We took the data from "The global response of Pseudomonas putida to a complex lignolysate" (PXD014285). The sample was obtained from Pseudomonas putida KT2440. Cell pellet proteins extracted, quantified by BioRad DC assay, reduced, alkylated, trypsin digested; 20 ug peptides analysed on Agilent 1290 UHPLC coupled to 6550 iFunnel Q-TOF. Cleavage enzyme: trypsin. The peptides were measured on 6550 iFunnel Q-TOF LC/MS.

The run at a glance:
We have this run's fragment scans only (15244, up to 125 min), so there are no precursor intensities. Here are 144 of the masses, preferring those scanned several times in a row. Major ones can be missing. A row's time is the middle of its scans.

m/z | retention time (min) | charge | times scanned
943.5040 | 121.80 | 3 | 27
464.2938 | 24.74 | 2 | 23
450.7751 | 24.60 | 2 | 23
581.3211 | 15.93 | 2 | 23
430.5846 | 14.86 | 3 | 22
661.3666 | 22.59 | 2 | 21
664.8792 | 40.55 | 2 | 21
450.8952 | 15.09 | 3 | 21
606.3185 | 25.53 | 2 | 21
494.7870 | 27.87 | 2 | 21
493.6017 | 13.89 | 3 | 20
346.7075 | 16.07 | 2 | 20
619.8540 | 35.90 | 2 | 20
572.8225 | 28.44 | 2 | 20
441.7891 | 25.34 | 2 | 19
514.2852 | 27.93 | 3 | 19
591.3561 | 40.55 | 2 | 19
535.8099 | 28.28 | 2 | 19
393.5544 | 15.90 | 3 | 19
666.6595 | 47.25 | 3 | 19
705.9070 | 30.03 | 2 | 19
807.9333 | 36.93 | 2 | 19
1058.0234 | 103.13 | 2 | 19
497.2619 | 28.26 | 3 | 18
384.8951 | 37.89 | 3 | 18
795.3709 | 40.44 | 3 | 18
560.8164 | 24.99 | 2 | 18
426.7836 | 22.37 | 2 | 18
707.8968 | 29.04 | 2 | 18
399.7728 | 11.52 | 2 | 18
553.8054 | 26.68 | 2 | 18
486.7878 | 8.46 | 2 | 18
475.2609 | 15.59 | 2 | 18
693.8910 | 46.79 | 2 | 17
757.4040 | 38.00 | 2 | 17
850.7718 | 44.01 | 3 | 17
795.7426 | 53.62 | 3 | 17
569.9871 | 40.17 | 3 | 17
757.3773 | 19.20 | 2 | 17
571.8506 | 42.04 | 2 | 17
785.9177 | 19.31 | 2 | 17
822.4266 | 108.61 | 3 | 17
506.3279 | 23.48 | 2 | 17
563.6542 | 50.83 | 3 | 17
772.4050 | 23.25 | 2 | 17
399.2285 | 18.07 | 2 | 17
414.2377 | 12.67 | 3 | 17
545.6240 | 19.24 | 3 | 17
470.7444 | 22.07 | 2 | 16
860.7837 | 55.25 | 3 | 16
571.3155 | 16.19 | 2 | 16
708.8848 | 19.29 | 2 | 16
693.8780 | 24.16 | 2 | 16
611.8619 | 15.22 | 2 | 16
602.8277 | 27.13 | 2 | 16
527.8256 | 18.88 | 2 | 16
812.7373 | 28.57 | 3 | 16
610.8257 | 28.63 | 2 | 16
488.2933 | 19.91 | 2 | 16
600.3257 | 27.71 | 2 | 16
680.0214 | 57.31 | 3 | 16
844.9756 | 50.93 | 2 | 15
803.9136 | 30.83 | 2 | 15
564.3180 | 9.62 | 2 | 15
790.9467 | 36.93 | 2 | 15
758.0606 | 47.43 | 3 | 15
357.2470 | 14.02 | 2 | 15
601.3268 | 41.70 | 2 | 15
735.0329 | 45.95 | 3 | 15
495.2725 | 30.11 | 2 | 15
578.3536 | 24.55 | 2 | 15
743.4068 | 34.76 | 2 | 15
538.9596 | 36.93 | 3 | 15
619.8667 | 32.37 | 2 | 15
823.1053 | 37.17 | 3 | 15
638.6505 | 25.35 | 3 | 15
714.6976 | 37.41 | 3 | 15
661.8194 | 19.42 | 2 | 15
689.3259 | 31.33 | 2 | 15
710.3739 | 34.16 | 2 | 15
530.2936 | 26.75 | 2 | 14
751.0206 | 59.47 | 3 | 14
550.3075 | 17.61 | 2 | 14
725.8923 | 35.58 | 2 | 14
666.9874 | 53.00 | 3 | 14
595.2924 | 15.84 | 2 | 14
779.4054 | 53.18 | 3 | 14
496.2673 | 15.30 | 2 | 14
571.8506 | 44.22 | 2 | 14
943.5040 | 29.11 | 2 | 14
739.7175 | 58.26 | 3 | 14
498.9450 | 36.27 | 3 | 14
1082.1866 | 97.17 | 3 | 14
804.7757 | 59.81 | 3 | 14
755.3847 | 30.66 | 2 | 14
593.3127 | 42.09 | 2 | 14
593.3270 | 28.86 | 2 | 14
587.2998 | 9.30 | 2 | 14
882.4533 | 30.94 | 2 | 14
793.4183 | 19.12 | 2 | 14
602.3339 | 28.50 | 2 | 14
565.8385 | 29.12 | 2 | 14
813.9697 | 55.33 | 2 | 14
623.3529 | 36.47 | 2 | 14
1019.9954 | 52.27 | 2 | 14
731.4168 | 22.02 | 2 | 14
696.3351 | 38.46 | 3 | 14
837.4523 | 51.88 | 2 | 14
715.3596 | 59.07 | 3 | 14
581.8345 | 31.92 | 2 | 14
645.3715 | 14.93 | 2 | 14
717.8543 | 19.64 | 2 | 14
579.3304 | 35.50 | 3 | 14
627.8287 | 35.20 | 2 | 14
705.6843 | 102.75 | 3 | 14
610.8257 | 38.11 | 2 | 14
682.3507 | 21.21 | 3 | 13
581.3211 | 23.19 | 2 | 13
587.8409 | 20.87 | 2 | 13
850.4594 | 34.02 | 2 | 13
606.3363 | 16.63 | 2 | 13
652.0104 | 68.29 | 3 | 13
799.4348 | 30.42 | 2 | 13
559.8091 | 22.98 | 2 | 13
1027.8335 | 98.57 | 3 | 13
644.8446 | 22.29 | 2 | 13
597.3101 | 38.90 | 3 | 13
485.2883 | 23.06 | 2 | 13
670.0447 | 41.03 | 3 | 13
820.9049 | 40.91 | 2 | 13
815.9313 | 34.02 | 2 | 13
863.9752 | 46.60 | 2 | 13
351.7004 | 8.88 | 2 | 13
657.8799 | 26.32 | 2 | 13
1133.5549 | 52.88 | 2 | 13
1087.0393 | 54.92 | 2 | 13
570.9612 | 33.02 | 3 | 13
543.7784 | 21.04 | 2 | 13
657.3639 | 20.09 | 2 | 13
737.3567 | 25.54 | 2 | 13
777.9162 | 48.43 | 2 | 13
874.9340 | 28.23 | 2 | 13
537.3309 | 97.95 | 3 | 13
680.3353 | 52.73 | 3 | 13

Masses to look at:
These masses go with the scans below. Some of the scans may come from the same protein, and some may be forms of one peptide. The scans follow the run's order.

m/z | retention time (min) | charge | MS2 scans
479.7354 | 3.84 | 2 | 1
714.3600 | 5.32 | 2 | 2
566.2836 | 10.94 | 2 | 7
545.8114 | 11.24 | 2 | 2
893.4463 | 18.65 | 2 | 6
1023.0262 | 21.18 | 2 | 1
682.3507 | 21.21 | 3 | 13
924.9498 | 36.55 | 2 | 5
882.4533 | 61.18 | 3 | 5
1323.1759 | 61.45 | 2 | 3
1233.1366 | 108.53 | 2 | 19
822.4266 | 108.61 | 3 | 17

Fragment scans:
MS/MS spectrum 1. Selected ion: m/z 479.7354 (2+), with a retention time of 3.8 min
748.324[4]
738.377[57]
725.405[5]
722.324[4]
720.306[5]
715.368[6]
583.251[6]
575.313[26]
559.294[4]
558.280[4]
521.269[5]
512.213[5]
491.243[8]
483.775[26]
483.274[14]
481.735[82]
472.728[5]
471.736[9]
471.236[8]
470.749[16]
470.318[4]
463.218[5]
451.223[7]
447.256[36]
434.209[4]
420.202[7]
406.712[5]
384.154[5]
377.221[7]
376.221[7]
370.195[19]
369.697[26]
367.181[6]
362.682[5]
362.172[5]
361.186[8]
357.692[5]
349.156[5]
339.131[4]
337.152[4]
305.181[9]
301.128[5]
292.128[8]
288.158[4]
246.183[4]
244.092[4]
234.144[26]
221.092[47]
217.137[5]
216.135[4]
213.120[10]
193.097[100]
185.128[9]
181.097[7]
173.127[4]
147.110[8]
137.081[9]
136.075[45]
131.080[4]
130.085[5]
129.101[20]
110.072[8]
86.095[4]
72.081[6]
Candidate peptides:
1. GYYQAAASK	90%
Peak identities:
748.324[4] ?
738.377[57] y7
725.405[5] ?
722.324[4] ?
720.306[5] ?
715.368[6] ?
583.251[6] b5
575.313[26] y6
559.294[4] ?
558.280[4] y6-17
521.269[5] ?
512.213[5] b4
491.243[8] ?
483.775[26] ?
483.274[14] ?
481.735[82] ?
472.728[5] ?
471.736[9] ?
471.236[8] ?
470.749[16] ?
470.318[4] ?
463.218[5] ?
451.223[7] y8^2
447.256[36] y5
434.209[4] ?
420.202[7] ?
406.712[5] ?
384.154[5] b3
377.221[7] ?
376.221[7] y4
370.195[19] ?
369.697[26] y7^2
367.181[6] ?
362.682[5] ?
362.172[5] ?
361.186[8] ?
357.692[5] ?
349.156[5] ?
339.131[4] ?
337.152[4] ?
305.181[9] y3
301.128[5] ?
292.128[8] internal YQ
288.158[4] y6^2
246.183[4] ?
244.092[4] ?
234.144[26] y2
221.092[47] b2
217.137[5] ?
216.135[4] y2-18
213.120[10] ?
193.097[100] a2
185.128[9] ?
181.097[7] ?
173.127[4] ?
147.110[8] y1
137.081[9] ?
136.075[45] immonium Y
131.080[4] ?
130.085[5] y1-17
129.101[20] y1-18
110.072[8] ?
86.095[4] ?
72.081[6] ?

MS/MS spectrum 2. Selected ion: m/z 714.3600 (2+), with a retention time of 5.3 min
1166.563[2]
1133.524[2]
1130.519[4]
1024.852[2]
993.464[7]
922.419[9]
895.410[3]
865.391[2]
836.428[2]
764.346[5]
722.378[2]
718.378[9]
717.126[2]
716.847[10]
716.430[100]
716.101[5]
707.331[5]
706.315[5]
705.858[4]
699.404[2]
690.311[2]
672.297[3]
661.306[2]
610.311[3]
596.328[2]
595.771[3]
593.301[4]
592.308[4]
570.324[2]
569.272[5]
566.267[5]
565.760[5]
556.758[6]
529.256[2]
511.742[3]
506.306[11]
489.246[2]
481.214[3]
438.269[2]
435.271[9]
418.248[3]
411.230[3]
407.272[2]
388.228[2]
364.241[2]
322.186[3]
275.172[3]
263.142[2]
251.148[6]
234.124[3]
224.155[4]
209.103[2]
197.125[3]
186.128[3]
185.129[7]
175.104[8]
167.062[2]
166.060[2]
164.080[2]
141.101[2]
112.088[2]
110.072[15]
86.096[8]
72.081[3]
Candidate peptides: no confident match

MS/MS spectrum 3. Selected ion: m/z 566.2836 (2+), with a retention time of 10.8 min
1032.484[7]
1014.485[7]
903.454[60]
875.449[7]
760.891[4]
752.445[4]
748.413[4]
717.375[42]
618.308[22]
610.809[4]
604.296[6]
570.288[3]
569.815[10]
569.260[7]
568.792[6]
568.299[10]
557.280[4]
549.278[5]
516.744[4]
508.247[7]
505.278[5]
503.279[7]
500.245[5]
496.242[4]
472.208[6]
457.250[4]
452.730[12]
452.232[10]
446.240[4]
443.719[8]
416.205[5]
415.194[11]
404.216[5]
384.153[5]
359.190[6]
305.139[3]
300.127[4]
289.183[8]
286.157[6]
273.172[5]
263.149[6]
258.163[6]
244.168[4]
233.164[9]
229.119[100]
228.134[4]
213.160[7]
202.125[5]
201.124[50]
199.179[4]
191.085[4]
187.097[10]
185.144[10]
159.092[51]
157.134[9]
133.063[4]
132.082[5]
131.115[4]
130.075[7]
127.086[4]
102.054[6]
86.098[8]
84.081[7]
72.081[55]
Candidate peptides:
1. VEWVDVDAAK	99%
Peak identities:
1032.484[7] y9
1014.485[7] y9-18
903.454[60] y8
875.449[7] ?
760.891[4] ?
752.445[4] ?
748.413[4] ?
717.375[42] y7
618.308[22] y6
610.809[4] ?
604.296[6] ?
570.288[3] ?
569.815[10] ?
569.260[7] ?
568.792[6] ?
568.299[10] ?
557.280[4] prec-18^2
549.278[5] ?
516.744[4] y9^2
508.247[7] y9-17^2
505.278[5] ?
503.279[7] y5
500.245[5] internal WVDV
496.242[4] ?
472.208[6] ?
457.250[4] ?
452.730[12] ?
452.232[10] y8^2
446.240[4] ?
443.719[8] y8-17^2
416.205[5] ?
415.194[11] b3
404.216[5] y4
384.153[5] ?
359.190[6] y7^2
305.139[3] ?
300.127[4] ?
289.183[8] y3
286.157[6] ?
273.172[5] ?
263.149[6] ?
258.163[6] ?
244.168[4] ?
233.164[9] ?
229.119[100] b2
228.134[4] ?
213.160[7] ?
202.125[5] ?
201.124[50] a2
199.179[4] ?
191.085[4] ?
187.097[10] ?
185.144[10] ?
159.092[51] immonium W
157.134[9] ?
133.063[4] ?
132.082[5] ?
131.115[4] ?
130.075[7] ?
127.086[4] ?
102.054[6] immonium E
86.098[8] ?
84.081[7] immonium K-17
72.081[55] immonium V

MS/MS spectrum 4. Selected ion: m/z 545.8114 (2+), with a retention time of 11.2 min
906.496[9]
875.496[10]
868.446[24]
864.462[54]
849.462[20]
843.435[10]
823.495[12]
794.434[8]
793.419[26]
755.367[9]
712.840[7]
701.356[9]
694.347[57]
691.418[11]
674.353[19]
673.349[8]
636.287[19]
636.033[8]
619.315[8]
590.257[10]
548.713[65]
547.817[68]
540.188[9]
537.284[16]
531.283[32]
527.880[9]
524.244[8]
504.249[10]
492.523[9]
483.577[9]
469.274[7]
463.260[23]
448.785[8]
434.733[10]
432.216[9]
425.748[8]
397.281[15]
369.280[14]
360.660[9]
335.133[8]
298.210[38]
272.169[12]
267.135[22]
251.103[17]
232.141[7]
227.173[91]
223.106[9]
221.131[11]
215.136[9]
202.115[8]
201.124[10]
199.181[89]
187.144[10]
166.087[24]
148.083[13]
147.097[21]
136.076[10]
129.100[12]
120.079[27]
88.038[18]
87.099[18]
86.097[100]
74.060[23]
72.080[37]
Candidate peptides:
1. LIAVYVEQR	99%
Peak identities:
906.496[9] ?
875.496[10] ?
868.446[24] ?
864.462[54] ?
849.462[20] ?
843.435[10] ?
823.495[12] ?
794.434[8] ?
793.419[26] y6
755.367[9] ?
712.840[7] ?
701.356[9] ?
694.347[57] y5
691.418[11] ?
674.353[19] ?
673.349[8] ?
636.287[19] ?
636.033[8] ?
619.315[8] ?
590.257[10] ?
548.713[65] ?
547.817[68] ?
540.188[9] ?
537.284[16] ?
531.283[32] y4
527.880[9] ?
524.244[8] ?
504.249[10] ?
492.523[9] ?
483.577[9] ?
469.274[7] ?
463.260[23] ?
448.785[8] ?
434.733[10] ?
432.216[9] y3
425.748[8] ?
397.281[15] b4
369.280[14] a4
360.660[9] ?
335.133[8] ?
298.210[38] b3
272.169[12] ?
267.135[22] ?
251.103[17] ?
232.141[7] ?
227.173[91] b2
223.106[9] ?
221.131[11] ?
215.136[9] ?
202.115[8] ?
201.124[10] ?
199.181[89] a2
187.144[10] ?
166.087[24] ?
148.083[13] ?
147.097[21] ?
136.076[10] immonium Y
129.100[12] ?
120.079[27] ?
88.038[18] ?
87.099[18] immonium L/I isotope
86.097[100] immonium L/I
74.060[23] ?
72.080[37] immonium V

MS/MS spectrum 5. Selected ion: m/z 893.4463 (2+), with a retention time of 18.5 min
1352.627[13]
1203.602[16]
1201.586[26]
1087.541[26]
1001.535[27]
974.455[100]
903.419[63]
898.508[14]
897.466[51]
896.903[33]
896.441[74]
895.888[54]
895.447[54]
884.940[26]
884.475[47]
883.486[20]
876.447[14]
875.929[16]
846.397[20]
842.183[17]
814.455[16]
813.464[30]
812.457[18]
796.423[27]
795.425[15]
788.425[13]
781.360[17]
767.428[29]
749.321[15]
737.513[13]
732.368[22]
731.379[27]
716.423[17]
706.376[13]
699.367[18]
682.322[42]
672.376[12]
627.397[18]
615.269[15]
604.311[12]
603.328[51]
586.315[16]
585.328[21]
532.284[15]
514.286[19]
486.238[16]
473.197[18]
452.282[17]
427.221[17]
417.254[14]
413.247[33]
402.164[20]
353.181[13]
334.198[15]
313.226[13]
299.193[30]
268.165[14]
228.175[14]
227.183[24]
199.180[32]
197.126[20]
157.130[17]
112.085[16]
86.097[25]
Candidate peptides:
1. LLADTANLAGDQADELR	99%
Peak identities:
1352.627[13] b14-17
1203.602[16] ?
1201.586[26] y11
1087.541[26] y10
1001.535[27] ?
974.455[100] y9
903.419[63] y8
898.508[14] ?
897.466[51] ?
896.903[33] ?
896.441[74] ?
895.888[54] ?
895.447[54] ?
884.940[26] prec-17^2
884.475[47] ?
883.486[20] b9
876.447[14] ?
875.929[16] ?
846.397[20] y7
842.183[17] ?
814.455[16] ?
813.464[30] ?
812.457[18] b8
796.423[27] ?
795.425[15] b8-17
788.425[13] ?
781.360[17] ?
767.428[29] ?
749.321[15] ?
737.513[13] ?
732.368[22] ?
731.379[27] y6
716.423[17] ?
706.376[13] ?
699.367[18] b7
682.322[42] ?
672.376[12] ?
627.397[18] ?
615.269[15] ?
604.311[12] ?
603.328[51] ?
586.315[16] ?
585.328[21] b6
532.284[15] ?
514.286[19] b5
486.238[16] ?
473.197[18] ?
452.282[17] ?
427.221[17] ?
417.254[14] ?
413.247[33] b4
402.164[20] internal DTAN
353.181[13] ?
334.198[15] ?
313.226[13] ?
299.193[30] ?
268.165[14] ?
228.175[14] ?
227.183[24] ?
199.180[32] a2
197.126[20] ?
157.130[17] ?
112.085[16] ?
86.097[25] immonium L/I

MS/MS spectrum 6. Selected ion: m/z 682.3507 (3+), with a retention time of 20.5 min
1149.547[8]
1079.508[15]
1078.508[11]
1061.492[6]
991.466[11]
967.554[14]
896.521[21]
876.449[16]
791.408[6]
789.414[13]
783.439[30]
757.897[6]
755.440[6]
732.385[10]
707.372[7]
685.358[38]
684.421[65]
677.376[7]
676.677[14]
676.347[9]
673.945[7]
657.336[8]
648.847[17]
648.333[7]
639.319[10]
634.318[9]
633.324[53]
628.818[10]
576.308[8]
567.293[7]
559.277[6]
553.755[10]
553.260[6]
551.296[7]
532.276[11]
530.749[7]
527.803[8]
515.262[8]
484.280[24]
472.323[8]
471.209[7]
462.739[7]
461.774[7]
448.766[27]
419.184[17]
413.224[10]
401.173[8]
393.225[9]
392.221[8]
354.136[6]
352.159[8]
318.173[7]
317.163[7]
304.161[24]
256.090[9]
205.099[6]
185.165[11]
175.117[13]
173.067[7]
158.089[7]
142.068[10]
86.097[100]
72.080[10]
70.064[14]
Candidate peptides:
1. RPVTTDLLASDSGVTIDER	99%
Peak identities:
1149.547[8] y11
1079.508[15] ?
1078.508[11] y10
1061.492[6] y10-17
991.466[11] y9
967.554[14] b9
896.521[21] b8
876.449[16] y8
791.408[6] ?
789.414[13] y7
783.439[30] b7
757.897[6] ?
755.440[6] a7
732.385[10] y6
707.372[7] ?
685.358[38] ?
684.421[65] ?
677.376[7] ?
676.677[14] prec-17^3
676.347[9] prec-18^3
673.945[7] ?
657.336[8] b13^2
648.847[17] ?
648.333[7] b13-18^2
639.319[10] ?
634.318[9] ?
633.324[53] y5
628.818[10] b12^2
576.308[8] b11-18^2
567.293[7] ?
559.277[6] ?
553.755[10] ?
553.260[6] ?
551.296[7] ?
532.276[11] y4
530.749[7] y10-18^2
527.803[8] b10^2
515.262[8] ?
484.280[24] b9^2
472.323[8] ?
471.209[7] ?
462.739[7] ?
461.774[7] ?
448.766[27] b8^2
419.184[17] y3
413.224[10] ?
401.173[8] y3-18
393.225[9] ?
392.221[8] b7^2
354.136[6] ?
352.159[8] ?
318.173[7] ?
317.163[7] y5^2
304.161[24] y2
256.090[9] ?
205.099[6] ?
185.165[11] ?
175.117[13] y1
173.067[7] ?
158.089[7] y1-17
142.068[10] ?
86.097[100] immonium L/I
72.080[10] immonium V
70.064[14] immonium P

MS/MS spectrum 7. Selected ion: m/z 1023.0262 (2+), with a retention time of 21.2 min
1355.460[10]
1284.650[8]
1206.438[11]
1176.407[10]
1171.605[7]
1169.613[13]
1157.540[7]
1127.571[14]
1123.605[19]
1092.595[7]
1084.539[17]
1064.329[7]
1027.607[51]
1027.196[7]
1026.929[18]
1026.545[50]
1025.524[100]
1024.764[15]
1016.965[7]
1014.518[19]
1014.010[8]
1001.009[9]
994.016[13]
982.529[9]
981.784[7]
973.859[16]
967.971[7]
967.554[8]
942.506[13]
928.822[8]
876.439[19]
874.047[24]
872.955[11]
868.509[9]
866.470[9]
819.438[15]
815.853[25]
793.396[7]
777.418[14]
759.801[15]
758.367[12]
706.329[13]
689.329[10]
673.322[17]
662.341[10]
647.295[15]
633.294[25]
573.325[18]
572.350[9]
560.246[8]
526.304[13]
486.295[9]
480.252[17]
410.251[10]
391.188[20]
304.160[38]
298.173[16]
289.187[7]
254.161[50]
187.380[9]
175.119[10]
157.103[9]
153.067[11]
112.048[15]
Same neutral mass as scan 6, in a different charge state. The peaks in common include that scan's b9, y1, y2 and y8.
Candidate peptides:
1. RPVTTDLLASDSGVTIDER	90%
Peak identities:
1355.460[10] ?
1284.650[8] ?
1206.438[11] ?
1176.407[10] ?
1171.605[7] ?
1169.613[13] b11
1157.540[7] ?
1127.571[14] ?
1123.605[19] ?
1092.595[7] ?
1084.539[17] ?
1064.329[7] ?
1027.607[51] ?
1027.196[7] ?
1026.929[18] ?
1026.545[50] ?
1025.524[100] ?
1024.764[15] ?
1016.965[7] ?
1014.518[19] prec-17^2
1014.010[8] ?
1001.009[9] ?
994.016[13] ?
982.529[9] ?
981.784[7] ?
973.859[16] ?
967.971[7] ?
967.554[8] b9
942.506[13] ?
928.822[8] ?
876.439[19] y8
874.047[24] ?
872.955[11] ?
868.509[9] ?
866.470[9] ?
819.438[15] ?
815.853[25] ?
793.396[7] ?
777.418[14] ?
759.801[15] ?
758.367[12] ?
706.329[13] ?
689.329[10] ?
673.322[17] ?
662.341[10] ?
647.295[15] ?
633.294[25] ?
573.325[18] ?
572.350[9] ?
560.246[8] ?
526.304[13] ?
486.295[9] ?
480.252[17] ?
410.251[10] ?
391.188[20] ?
304.160[38] y2
298.173[16] ?
289.187[7] ?
254.161[50] b2
187.380[9] ?
175.119[10] y1
157.103[9] ?
153.067[11] ?
112.048[15] ?

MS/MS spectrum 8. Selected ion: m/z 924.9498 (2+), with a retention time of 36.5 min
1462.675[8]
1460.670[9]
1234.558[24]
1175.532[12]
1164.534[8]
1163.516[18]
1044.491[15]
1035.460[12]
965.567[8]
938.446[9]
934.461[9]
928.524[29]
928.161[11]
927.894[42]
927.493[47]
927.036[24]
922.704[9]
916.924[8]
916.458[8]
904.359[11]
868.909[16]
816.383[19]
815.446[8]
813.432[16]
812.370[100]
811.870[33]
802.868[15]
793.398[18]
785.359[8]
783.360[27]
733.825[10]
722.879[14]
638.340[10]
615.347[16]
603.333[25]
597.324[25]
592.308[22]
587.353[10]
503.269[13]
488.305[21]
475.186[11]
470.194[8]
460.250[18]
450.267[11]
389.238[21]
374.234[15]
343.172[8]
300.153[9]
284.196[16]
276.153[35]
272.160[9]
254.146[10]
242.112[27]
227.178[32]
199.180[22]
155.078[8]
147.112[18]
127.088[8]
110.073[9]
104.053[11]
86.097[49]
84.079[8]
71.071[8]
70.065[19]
Candidate peptides:
1. ILGPSFAQDDMADVIEK	99%
Peak identities:
1462.675[8] ?
1460.670[9] b14
1234.558[24] y11
1175.532[12] b11
1164.534[8] ?
1163.516[18] y10
1044.491[15] b10
1035.460[12] y9
965.567[8] ?
938.446[9] ?
934.461[9] ?
928.524[29] ?
928.161[11] ?
927.894[42] ?
927.493[47] ?
927.036[24] ?
922.704[9] ?
916.924[8] ?
916.458[8] ?
904.359[11] ?
868.909[16] ?
816.383[19] ?
815.446[8] ?
813.432[16] ?
812.370[100] ?
811.870[33] y15^2
802.868[15] y15-18^2
793.398[18] ?
785.359[8] ?
783.360[27] y14^2
733.825[10] ?
722.879[14] ?
638.340[10] ?
615.347[16] b6
603.333[25] y5
597.324[25] ?
592.308[22] ?
587.353[10] a6
503.269[13] ?
488.305[21] y4
475.186[11] ?
470.194[8] ?
460.250[18] ?
450.267[11] b5-18
389.238[21] y3
374.234[15] ?
343.172[8] ?
300.153[9] ?
284.196[16] b3
276.153[35] y2
272.160[9] ?
254.146[10] ?
242.112[27] internal GPS
227.178[32] b2
199.180[22] a2
155.078[8] ?
147.112[18] y1
127.088[8] ?
110.073[9] ?
104.053[11] immonium M
86.097[49] immonium L/I
84.079[8] immonium K-17
71.071[8] ?
70.065[19] immonium P

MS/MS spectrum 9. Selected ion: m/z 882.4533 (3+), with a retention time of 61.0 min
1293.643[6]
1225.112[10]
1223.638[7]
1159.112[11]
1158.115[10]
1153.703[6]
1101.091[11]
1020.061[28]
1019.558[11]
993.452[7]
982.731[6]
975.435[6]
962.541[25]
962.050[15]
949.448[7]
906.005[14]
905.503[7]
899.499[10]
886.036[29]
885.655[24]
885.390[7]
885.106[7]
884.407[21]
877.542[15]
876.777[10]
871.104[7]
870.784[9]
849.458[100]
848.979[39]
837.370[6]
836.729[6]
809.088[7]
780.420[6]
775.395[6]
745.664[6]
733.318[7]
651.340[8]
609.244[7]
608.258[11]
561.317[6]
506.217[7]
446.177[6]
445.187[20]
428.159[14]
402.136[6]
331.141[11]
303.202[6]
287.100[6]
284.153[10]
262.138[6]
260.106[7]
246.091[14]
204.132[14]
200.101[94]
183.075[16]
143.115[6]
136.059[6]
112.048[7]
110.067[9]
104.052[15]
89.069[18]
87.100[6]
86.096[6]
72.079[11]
Candidate peptides:
1. AQMNYDLIPSVIYTHPEIAWVGK	90%
Peak identities:
1293.643[6] ?
1225.112[10] ?
1223.638[7] y21^2
1159.112[11] ?
1158.115[10] y20^2
1153.703[6] ?
1101.091[11] y19^2
1020.061[28] ?
1019.558[11] y18^2
993.452[7] ?
982.731[6] ?
975.435[6] ?
962.541[25] ?
962.050[15] y17^2
949.448[7] b8
906.005[14] y16^2 isotope
905.503[7] y16^2
899.499[10] y8
886.036[29] ?
885.655[24] ?
885.390[7] ?
885.106[7] ?
884.407[21] ?
877.542[15] ?
876.777[10] prec-17^3
871.104[7] ?
870.784[9] ?
849.458[100] ?
848.979[39] ?
837.370[6] ?
836.729[6] ?
809.088[7] ?
780.420[6] ?
775.395[6] ?
745.664[6] ?
733.318[7] ?
651.340[8] ?
609.244[7] ?
608.258[11] b5
561.317[6] ?
506.217[7] ?
446.177[6] ?
445.187[20] b4
428.159[14] b4-17
402.136[6] ?
331.141[11] b3
303.202[6] y3
287.100[6] ?
284.153[10] ?
262.138[6] ?
260.106[7] ?
246.091[14] ?
204.132[14] y2
200.101[94] b2
183.075[16] b2-17
143.115[6] ?
136.059[6] ?
112.048[7] ?
110.067[9] ?
104.052[15] immonium M
89.069[18] ?
87.100[6] ?
86.096[6] immonium L/I
72.079[11] immonium V

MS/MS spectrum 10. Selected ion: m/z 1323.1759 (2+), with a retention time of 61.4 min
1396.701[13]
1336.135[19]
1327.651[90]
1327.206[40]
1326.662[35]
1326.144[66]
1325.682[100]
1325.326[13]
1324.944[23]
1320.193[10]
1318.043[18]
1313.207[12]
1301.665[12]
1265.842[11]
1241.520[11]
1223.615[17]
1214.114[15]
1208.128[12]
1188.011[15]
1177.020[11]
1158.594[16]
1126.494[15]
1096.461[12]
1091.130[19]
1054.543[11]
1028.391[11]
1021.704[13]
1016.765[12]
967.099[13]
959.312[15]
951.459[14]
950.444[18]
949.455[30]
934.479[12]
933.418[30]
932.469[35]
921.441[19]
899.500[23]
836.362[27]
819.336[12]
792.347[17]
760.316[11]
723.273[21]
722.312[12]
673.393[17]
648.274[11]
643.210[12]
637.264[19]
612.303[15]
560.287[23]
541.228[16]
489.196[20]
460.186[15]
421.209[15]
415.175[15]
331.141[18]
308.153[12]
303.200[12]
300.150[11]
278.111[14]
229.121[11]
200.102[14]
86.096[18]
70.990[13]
The same neutral mass as scan 9, in a different charge state and at about the same time. The peaks in common include that scan's b2, b3, b8, y3, y8 and y21^2.
Candidate peptides:
1. AQMNYDLIPSVIYTHPEIAWVGK	90%
Peak identities:
1396.701[13] y12-17
1336.135[19] ?
1327.651[90] b12-18
1327.206[40] ?
1326.662[35] ?
1326.144[66] ?
1325.682[100] ?
1325.326[13] ?
1324.944[23] ?
1320.193[10] ?
1318.043[18] ?
1313.207[12] ?
1301.665[12] ?
1265.842[11] ?
1241.520[11] ?
1223.615[17] y21^2
1214.114[15] ?
1208.128[12] ?
1188.011[15] ?
1177.020[11] ?
1158.594[16] ?
1126.494[15] ?
1096.461[12] ?
1091.130[19] ?
1054.543[11] ?
1028.391[11] ?
1021.704[13] ?
1016.765[12] ?
967.099[13] ?
959.312[15] ?
951.459[14] ?
950.444[18] ?
949.455[30] b8
934.479[12] ?
933.418[30] ?
932.469[35] ?
921.441[19] a8
899.500[23] y8
836.362[27] b7
819.336[12] b7-17
792.347[17] ?
760.316[11] ?
723.273[21] b6
722.312[12] ?
673.393[17] y6
648.274[11] ?
643.210[12] ?
637.264[19] ?
612.303[15] ?
560.287[23] ?
541.228[16] ?
489.196[20] ?
460.186[15] ?
421.209[15] ?
415.175[15] ?
331.141[18] b3
308.153[12] ?
303.200[12] y3
300.150[11] ?
278.111[14] ?
229.121[11] ?
200.102[14] b2
86.096[18] immonium L/I
70.990[13] ?

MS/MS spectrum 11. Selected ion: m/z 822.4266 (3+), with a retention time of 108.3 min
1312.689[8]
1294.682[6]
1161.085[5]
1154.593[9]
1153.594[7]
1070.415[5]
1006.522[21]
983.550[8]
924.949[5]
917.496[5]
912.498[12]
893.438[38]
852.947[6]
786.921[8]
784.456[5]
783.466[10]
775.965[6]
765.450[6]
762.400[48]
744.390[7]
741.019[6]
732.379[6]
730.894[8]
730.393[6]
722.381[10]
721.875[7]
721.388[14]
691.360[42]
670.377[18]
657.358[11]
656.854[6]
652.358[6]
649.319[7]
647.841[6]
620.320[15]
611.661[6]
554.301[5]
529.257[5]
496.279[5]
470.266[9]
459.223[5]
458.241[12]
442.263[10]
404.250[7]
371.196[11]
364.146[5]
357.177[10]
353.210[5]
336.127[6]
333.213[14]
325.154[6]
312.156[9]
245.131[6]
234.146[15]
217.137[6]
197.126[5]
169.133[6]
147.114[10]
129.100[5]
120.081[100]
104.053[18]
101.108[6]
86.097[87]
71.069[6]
Candidate peptides:
1. LGAEVTVLEALDTFLMAADTAVSK	99%
Peak identities:
1312.689[8] b13
1294.682[6] b13-18
1161.085[5] ?
1154.593[9] y11 isotope
1153.594[7] y11
1070.415[5] ?
1006.522[21] y10
983.550[8] b10
924.949[5] ?
917.496[5] ?
912.498[12] b9
893.438[38] y9
852.947[6] ?
786.921[8] ?
784.456[5] ?
783.466[10] b8
775.965[6] ?
765.450[6] b8-18
762.400[48] y8
744.390[7] y8-18
741.019[6] ?
732.379[6] ?
730.894[8] ?
730.393[6] ?
722.381[10] ?
721.875[7] ?
721.388[14] ?
691.360[42] y7
670.377[18] b7
657.358[11] ?
656.854[6] ?
652.358[6] b7-18
649.319[7] ?
647.841[6] ?
620.320[15] y6
611.661[6] ?
554.301[5] ?
529.257[5] ?
496.279[5] ?
470.266[9] b5
459.223[5] ?
458.241[12] ?
442.263[10] a5
404.250[7] y4
371.196[11] b4
364.146[5] ?
357.177[10] internal GAEV
353.210[5] ?
336.127[6] ?
333.213[14] y3
325.154[6] ?
312.156[9] ?
245.131[6] internal LM
234.146[15] y2
217.137[6] internal LM-28
197.126[5] ?
169.133[6] ?
147.114[10] y1
129.100[5] ?
120.081[100] immonium F
104.053[18] immonium M
101.108[6] immonium K
86.097[87] immonium L/I
71.069[6] ?

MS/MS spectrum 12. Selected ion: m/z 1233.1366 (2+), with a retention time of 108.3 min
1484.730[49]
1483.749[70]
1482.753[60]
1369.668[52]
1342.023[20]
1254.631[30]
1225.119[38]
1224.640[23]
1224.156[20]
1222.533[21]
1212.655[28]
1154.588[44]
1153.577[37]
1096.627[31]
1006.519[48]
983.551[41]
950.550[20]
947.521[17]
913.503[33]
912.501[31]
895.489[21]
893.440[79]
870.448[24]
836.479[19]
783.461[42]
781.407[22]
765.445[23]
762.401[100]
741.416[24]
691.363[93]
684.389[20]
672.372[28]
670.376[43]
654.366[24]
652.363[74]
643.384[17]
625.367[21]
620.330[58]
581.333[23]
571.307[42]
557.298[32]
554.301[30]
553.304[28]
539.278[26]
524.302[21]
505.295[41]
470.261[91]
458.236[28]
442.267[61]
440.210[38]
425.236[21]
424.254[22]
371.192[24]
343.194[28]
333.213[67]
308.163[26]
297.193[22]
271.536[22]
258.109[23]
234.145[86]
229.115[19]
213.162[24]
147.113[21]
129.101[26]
The same neutral mass as scan 11, in a different charge state and at about the same time. Shared peaks include that scan's y2, y3, y6, y7, y8, y9, y10 and y11.
Candidate peptides:
1. LGAEVTVLEALDTFLMAADTAVSK	99%
Peak identities:
1484.730[49] ?
1483.749[70] y14 isotope
1482.753[60] y14
1369.668[52] y13
1342.023[20] ?
1254.631[30] y12
1225.119[38] ?
1224.640[23] prec-17^2
1224.156[20] prec-18^2
1222.533[21] ?
1212.655[28] ?
1154.588[44] y11 isotope
1153.577[37] y11
1096.627[31] b11
1006.519[48] y10
983.551[41] b10
950.550[20] ?
947.521[17] ?
913.503[33] b9 isotope
912.501[31] b9
895.489[21] ?
893.440[79] y9
870.448[24] ?
836.479[19] ?
783.461[42] b8
781.407[22] ?
765.445[23] b8-18
762.401[100] y8
741.416[24] ?
691.363[93] y7
684.389[20] ?
672.372[28] ?
670.376[43] b7
654.366[24] ?
652.363[74] b7-18
643.384[17] ?
625.367[21] ?
620.330[58] y6
581.333[23] ?
571.307[42] b6
557.298[32] ?
554.301[30] ?
553.304[28] b6-18
539.278[26] ?
524.302[21] ?
505.295[41] y5
470.261[91] b5
458.236[28] ?
442.267[61] a5
440.210[38] ?
425.236[21] ?
424.254[22] ?
371.192[24] b4
343.194[28] ?
333.213[67] y3
308.163[26] ?
297.193[22] ?
271.536[22] ?
258.109[23] internal GAE
234.145[86] y2
229.115[19] ?
213.162[24] internal VL
147.113[21] y1
129.101[26] y1-18

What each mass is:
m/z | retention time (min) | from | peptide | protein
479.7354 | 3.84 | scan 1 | GYYQAAASK | rpsD
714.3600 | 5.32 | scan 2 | unknown | -
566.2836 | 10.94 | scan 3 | VEWVDVDAAK | rpsD
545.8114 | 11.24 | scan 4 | LIAVYVEQR | cysI
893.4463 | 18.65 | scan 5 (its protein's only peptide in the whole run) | LLADTANLAGDQADELR | DUF883 domain-containing protein (Q88L30) (rests on one peptide)
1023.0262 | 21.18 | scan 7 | RPVTTDLLASDSGVTIDER | a variant or close relative of lpdG
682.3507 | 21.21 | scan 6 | RPVTTDLLASDSGVTIDER | a variant or close relative of lpdG
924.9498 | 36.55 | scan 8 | ILGPSFAQDDMADVIEK | cysI
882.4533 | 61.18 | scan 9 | AQMNYDLIPSVIYTHPEIAWVGK | lpdG
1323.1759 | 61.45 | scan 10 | AQMNYDLIPSVIYTHPEIAWVGK | lpdG
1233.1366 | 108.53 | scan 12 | LGAEVTVLEALDTFLMAADTAVSK | lpdG
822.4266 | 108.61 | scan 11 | LGAEVTVLEALDTFLMAADTAVSK | lpdG

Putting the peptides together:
- Scans 1 and 3: 2 peptides of Small ribosomal subunit protein uS4 (rpsD, Q88QL2). These scans cover residues 74-82 and 168-177 of its 206 residues.
- Scans 4 and 8: 2 peptides of Sulphite reductase hemoprotein, beta subunit (cysI, Q88KB9). These scans cover residues 498-523 of its 550 residues.
- Scans 6, 7, 9, 10, 11 and 12: 3 peptides of Dihydrolipoyl dehydrogenase (lpdG, P31052) or of its close relatives.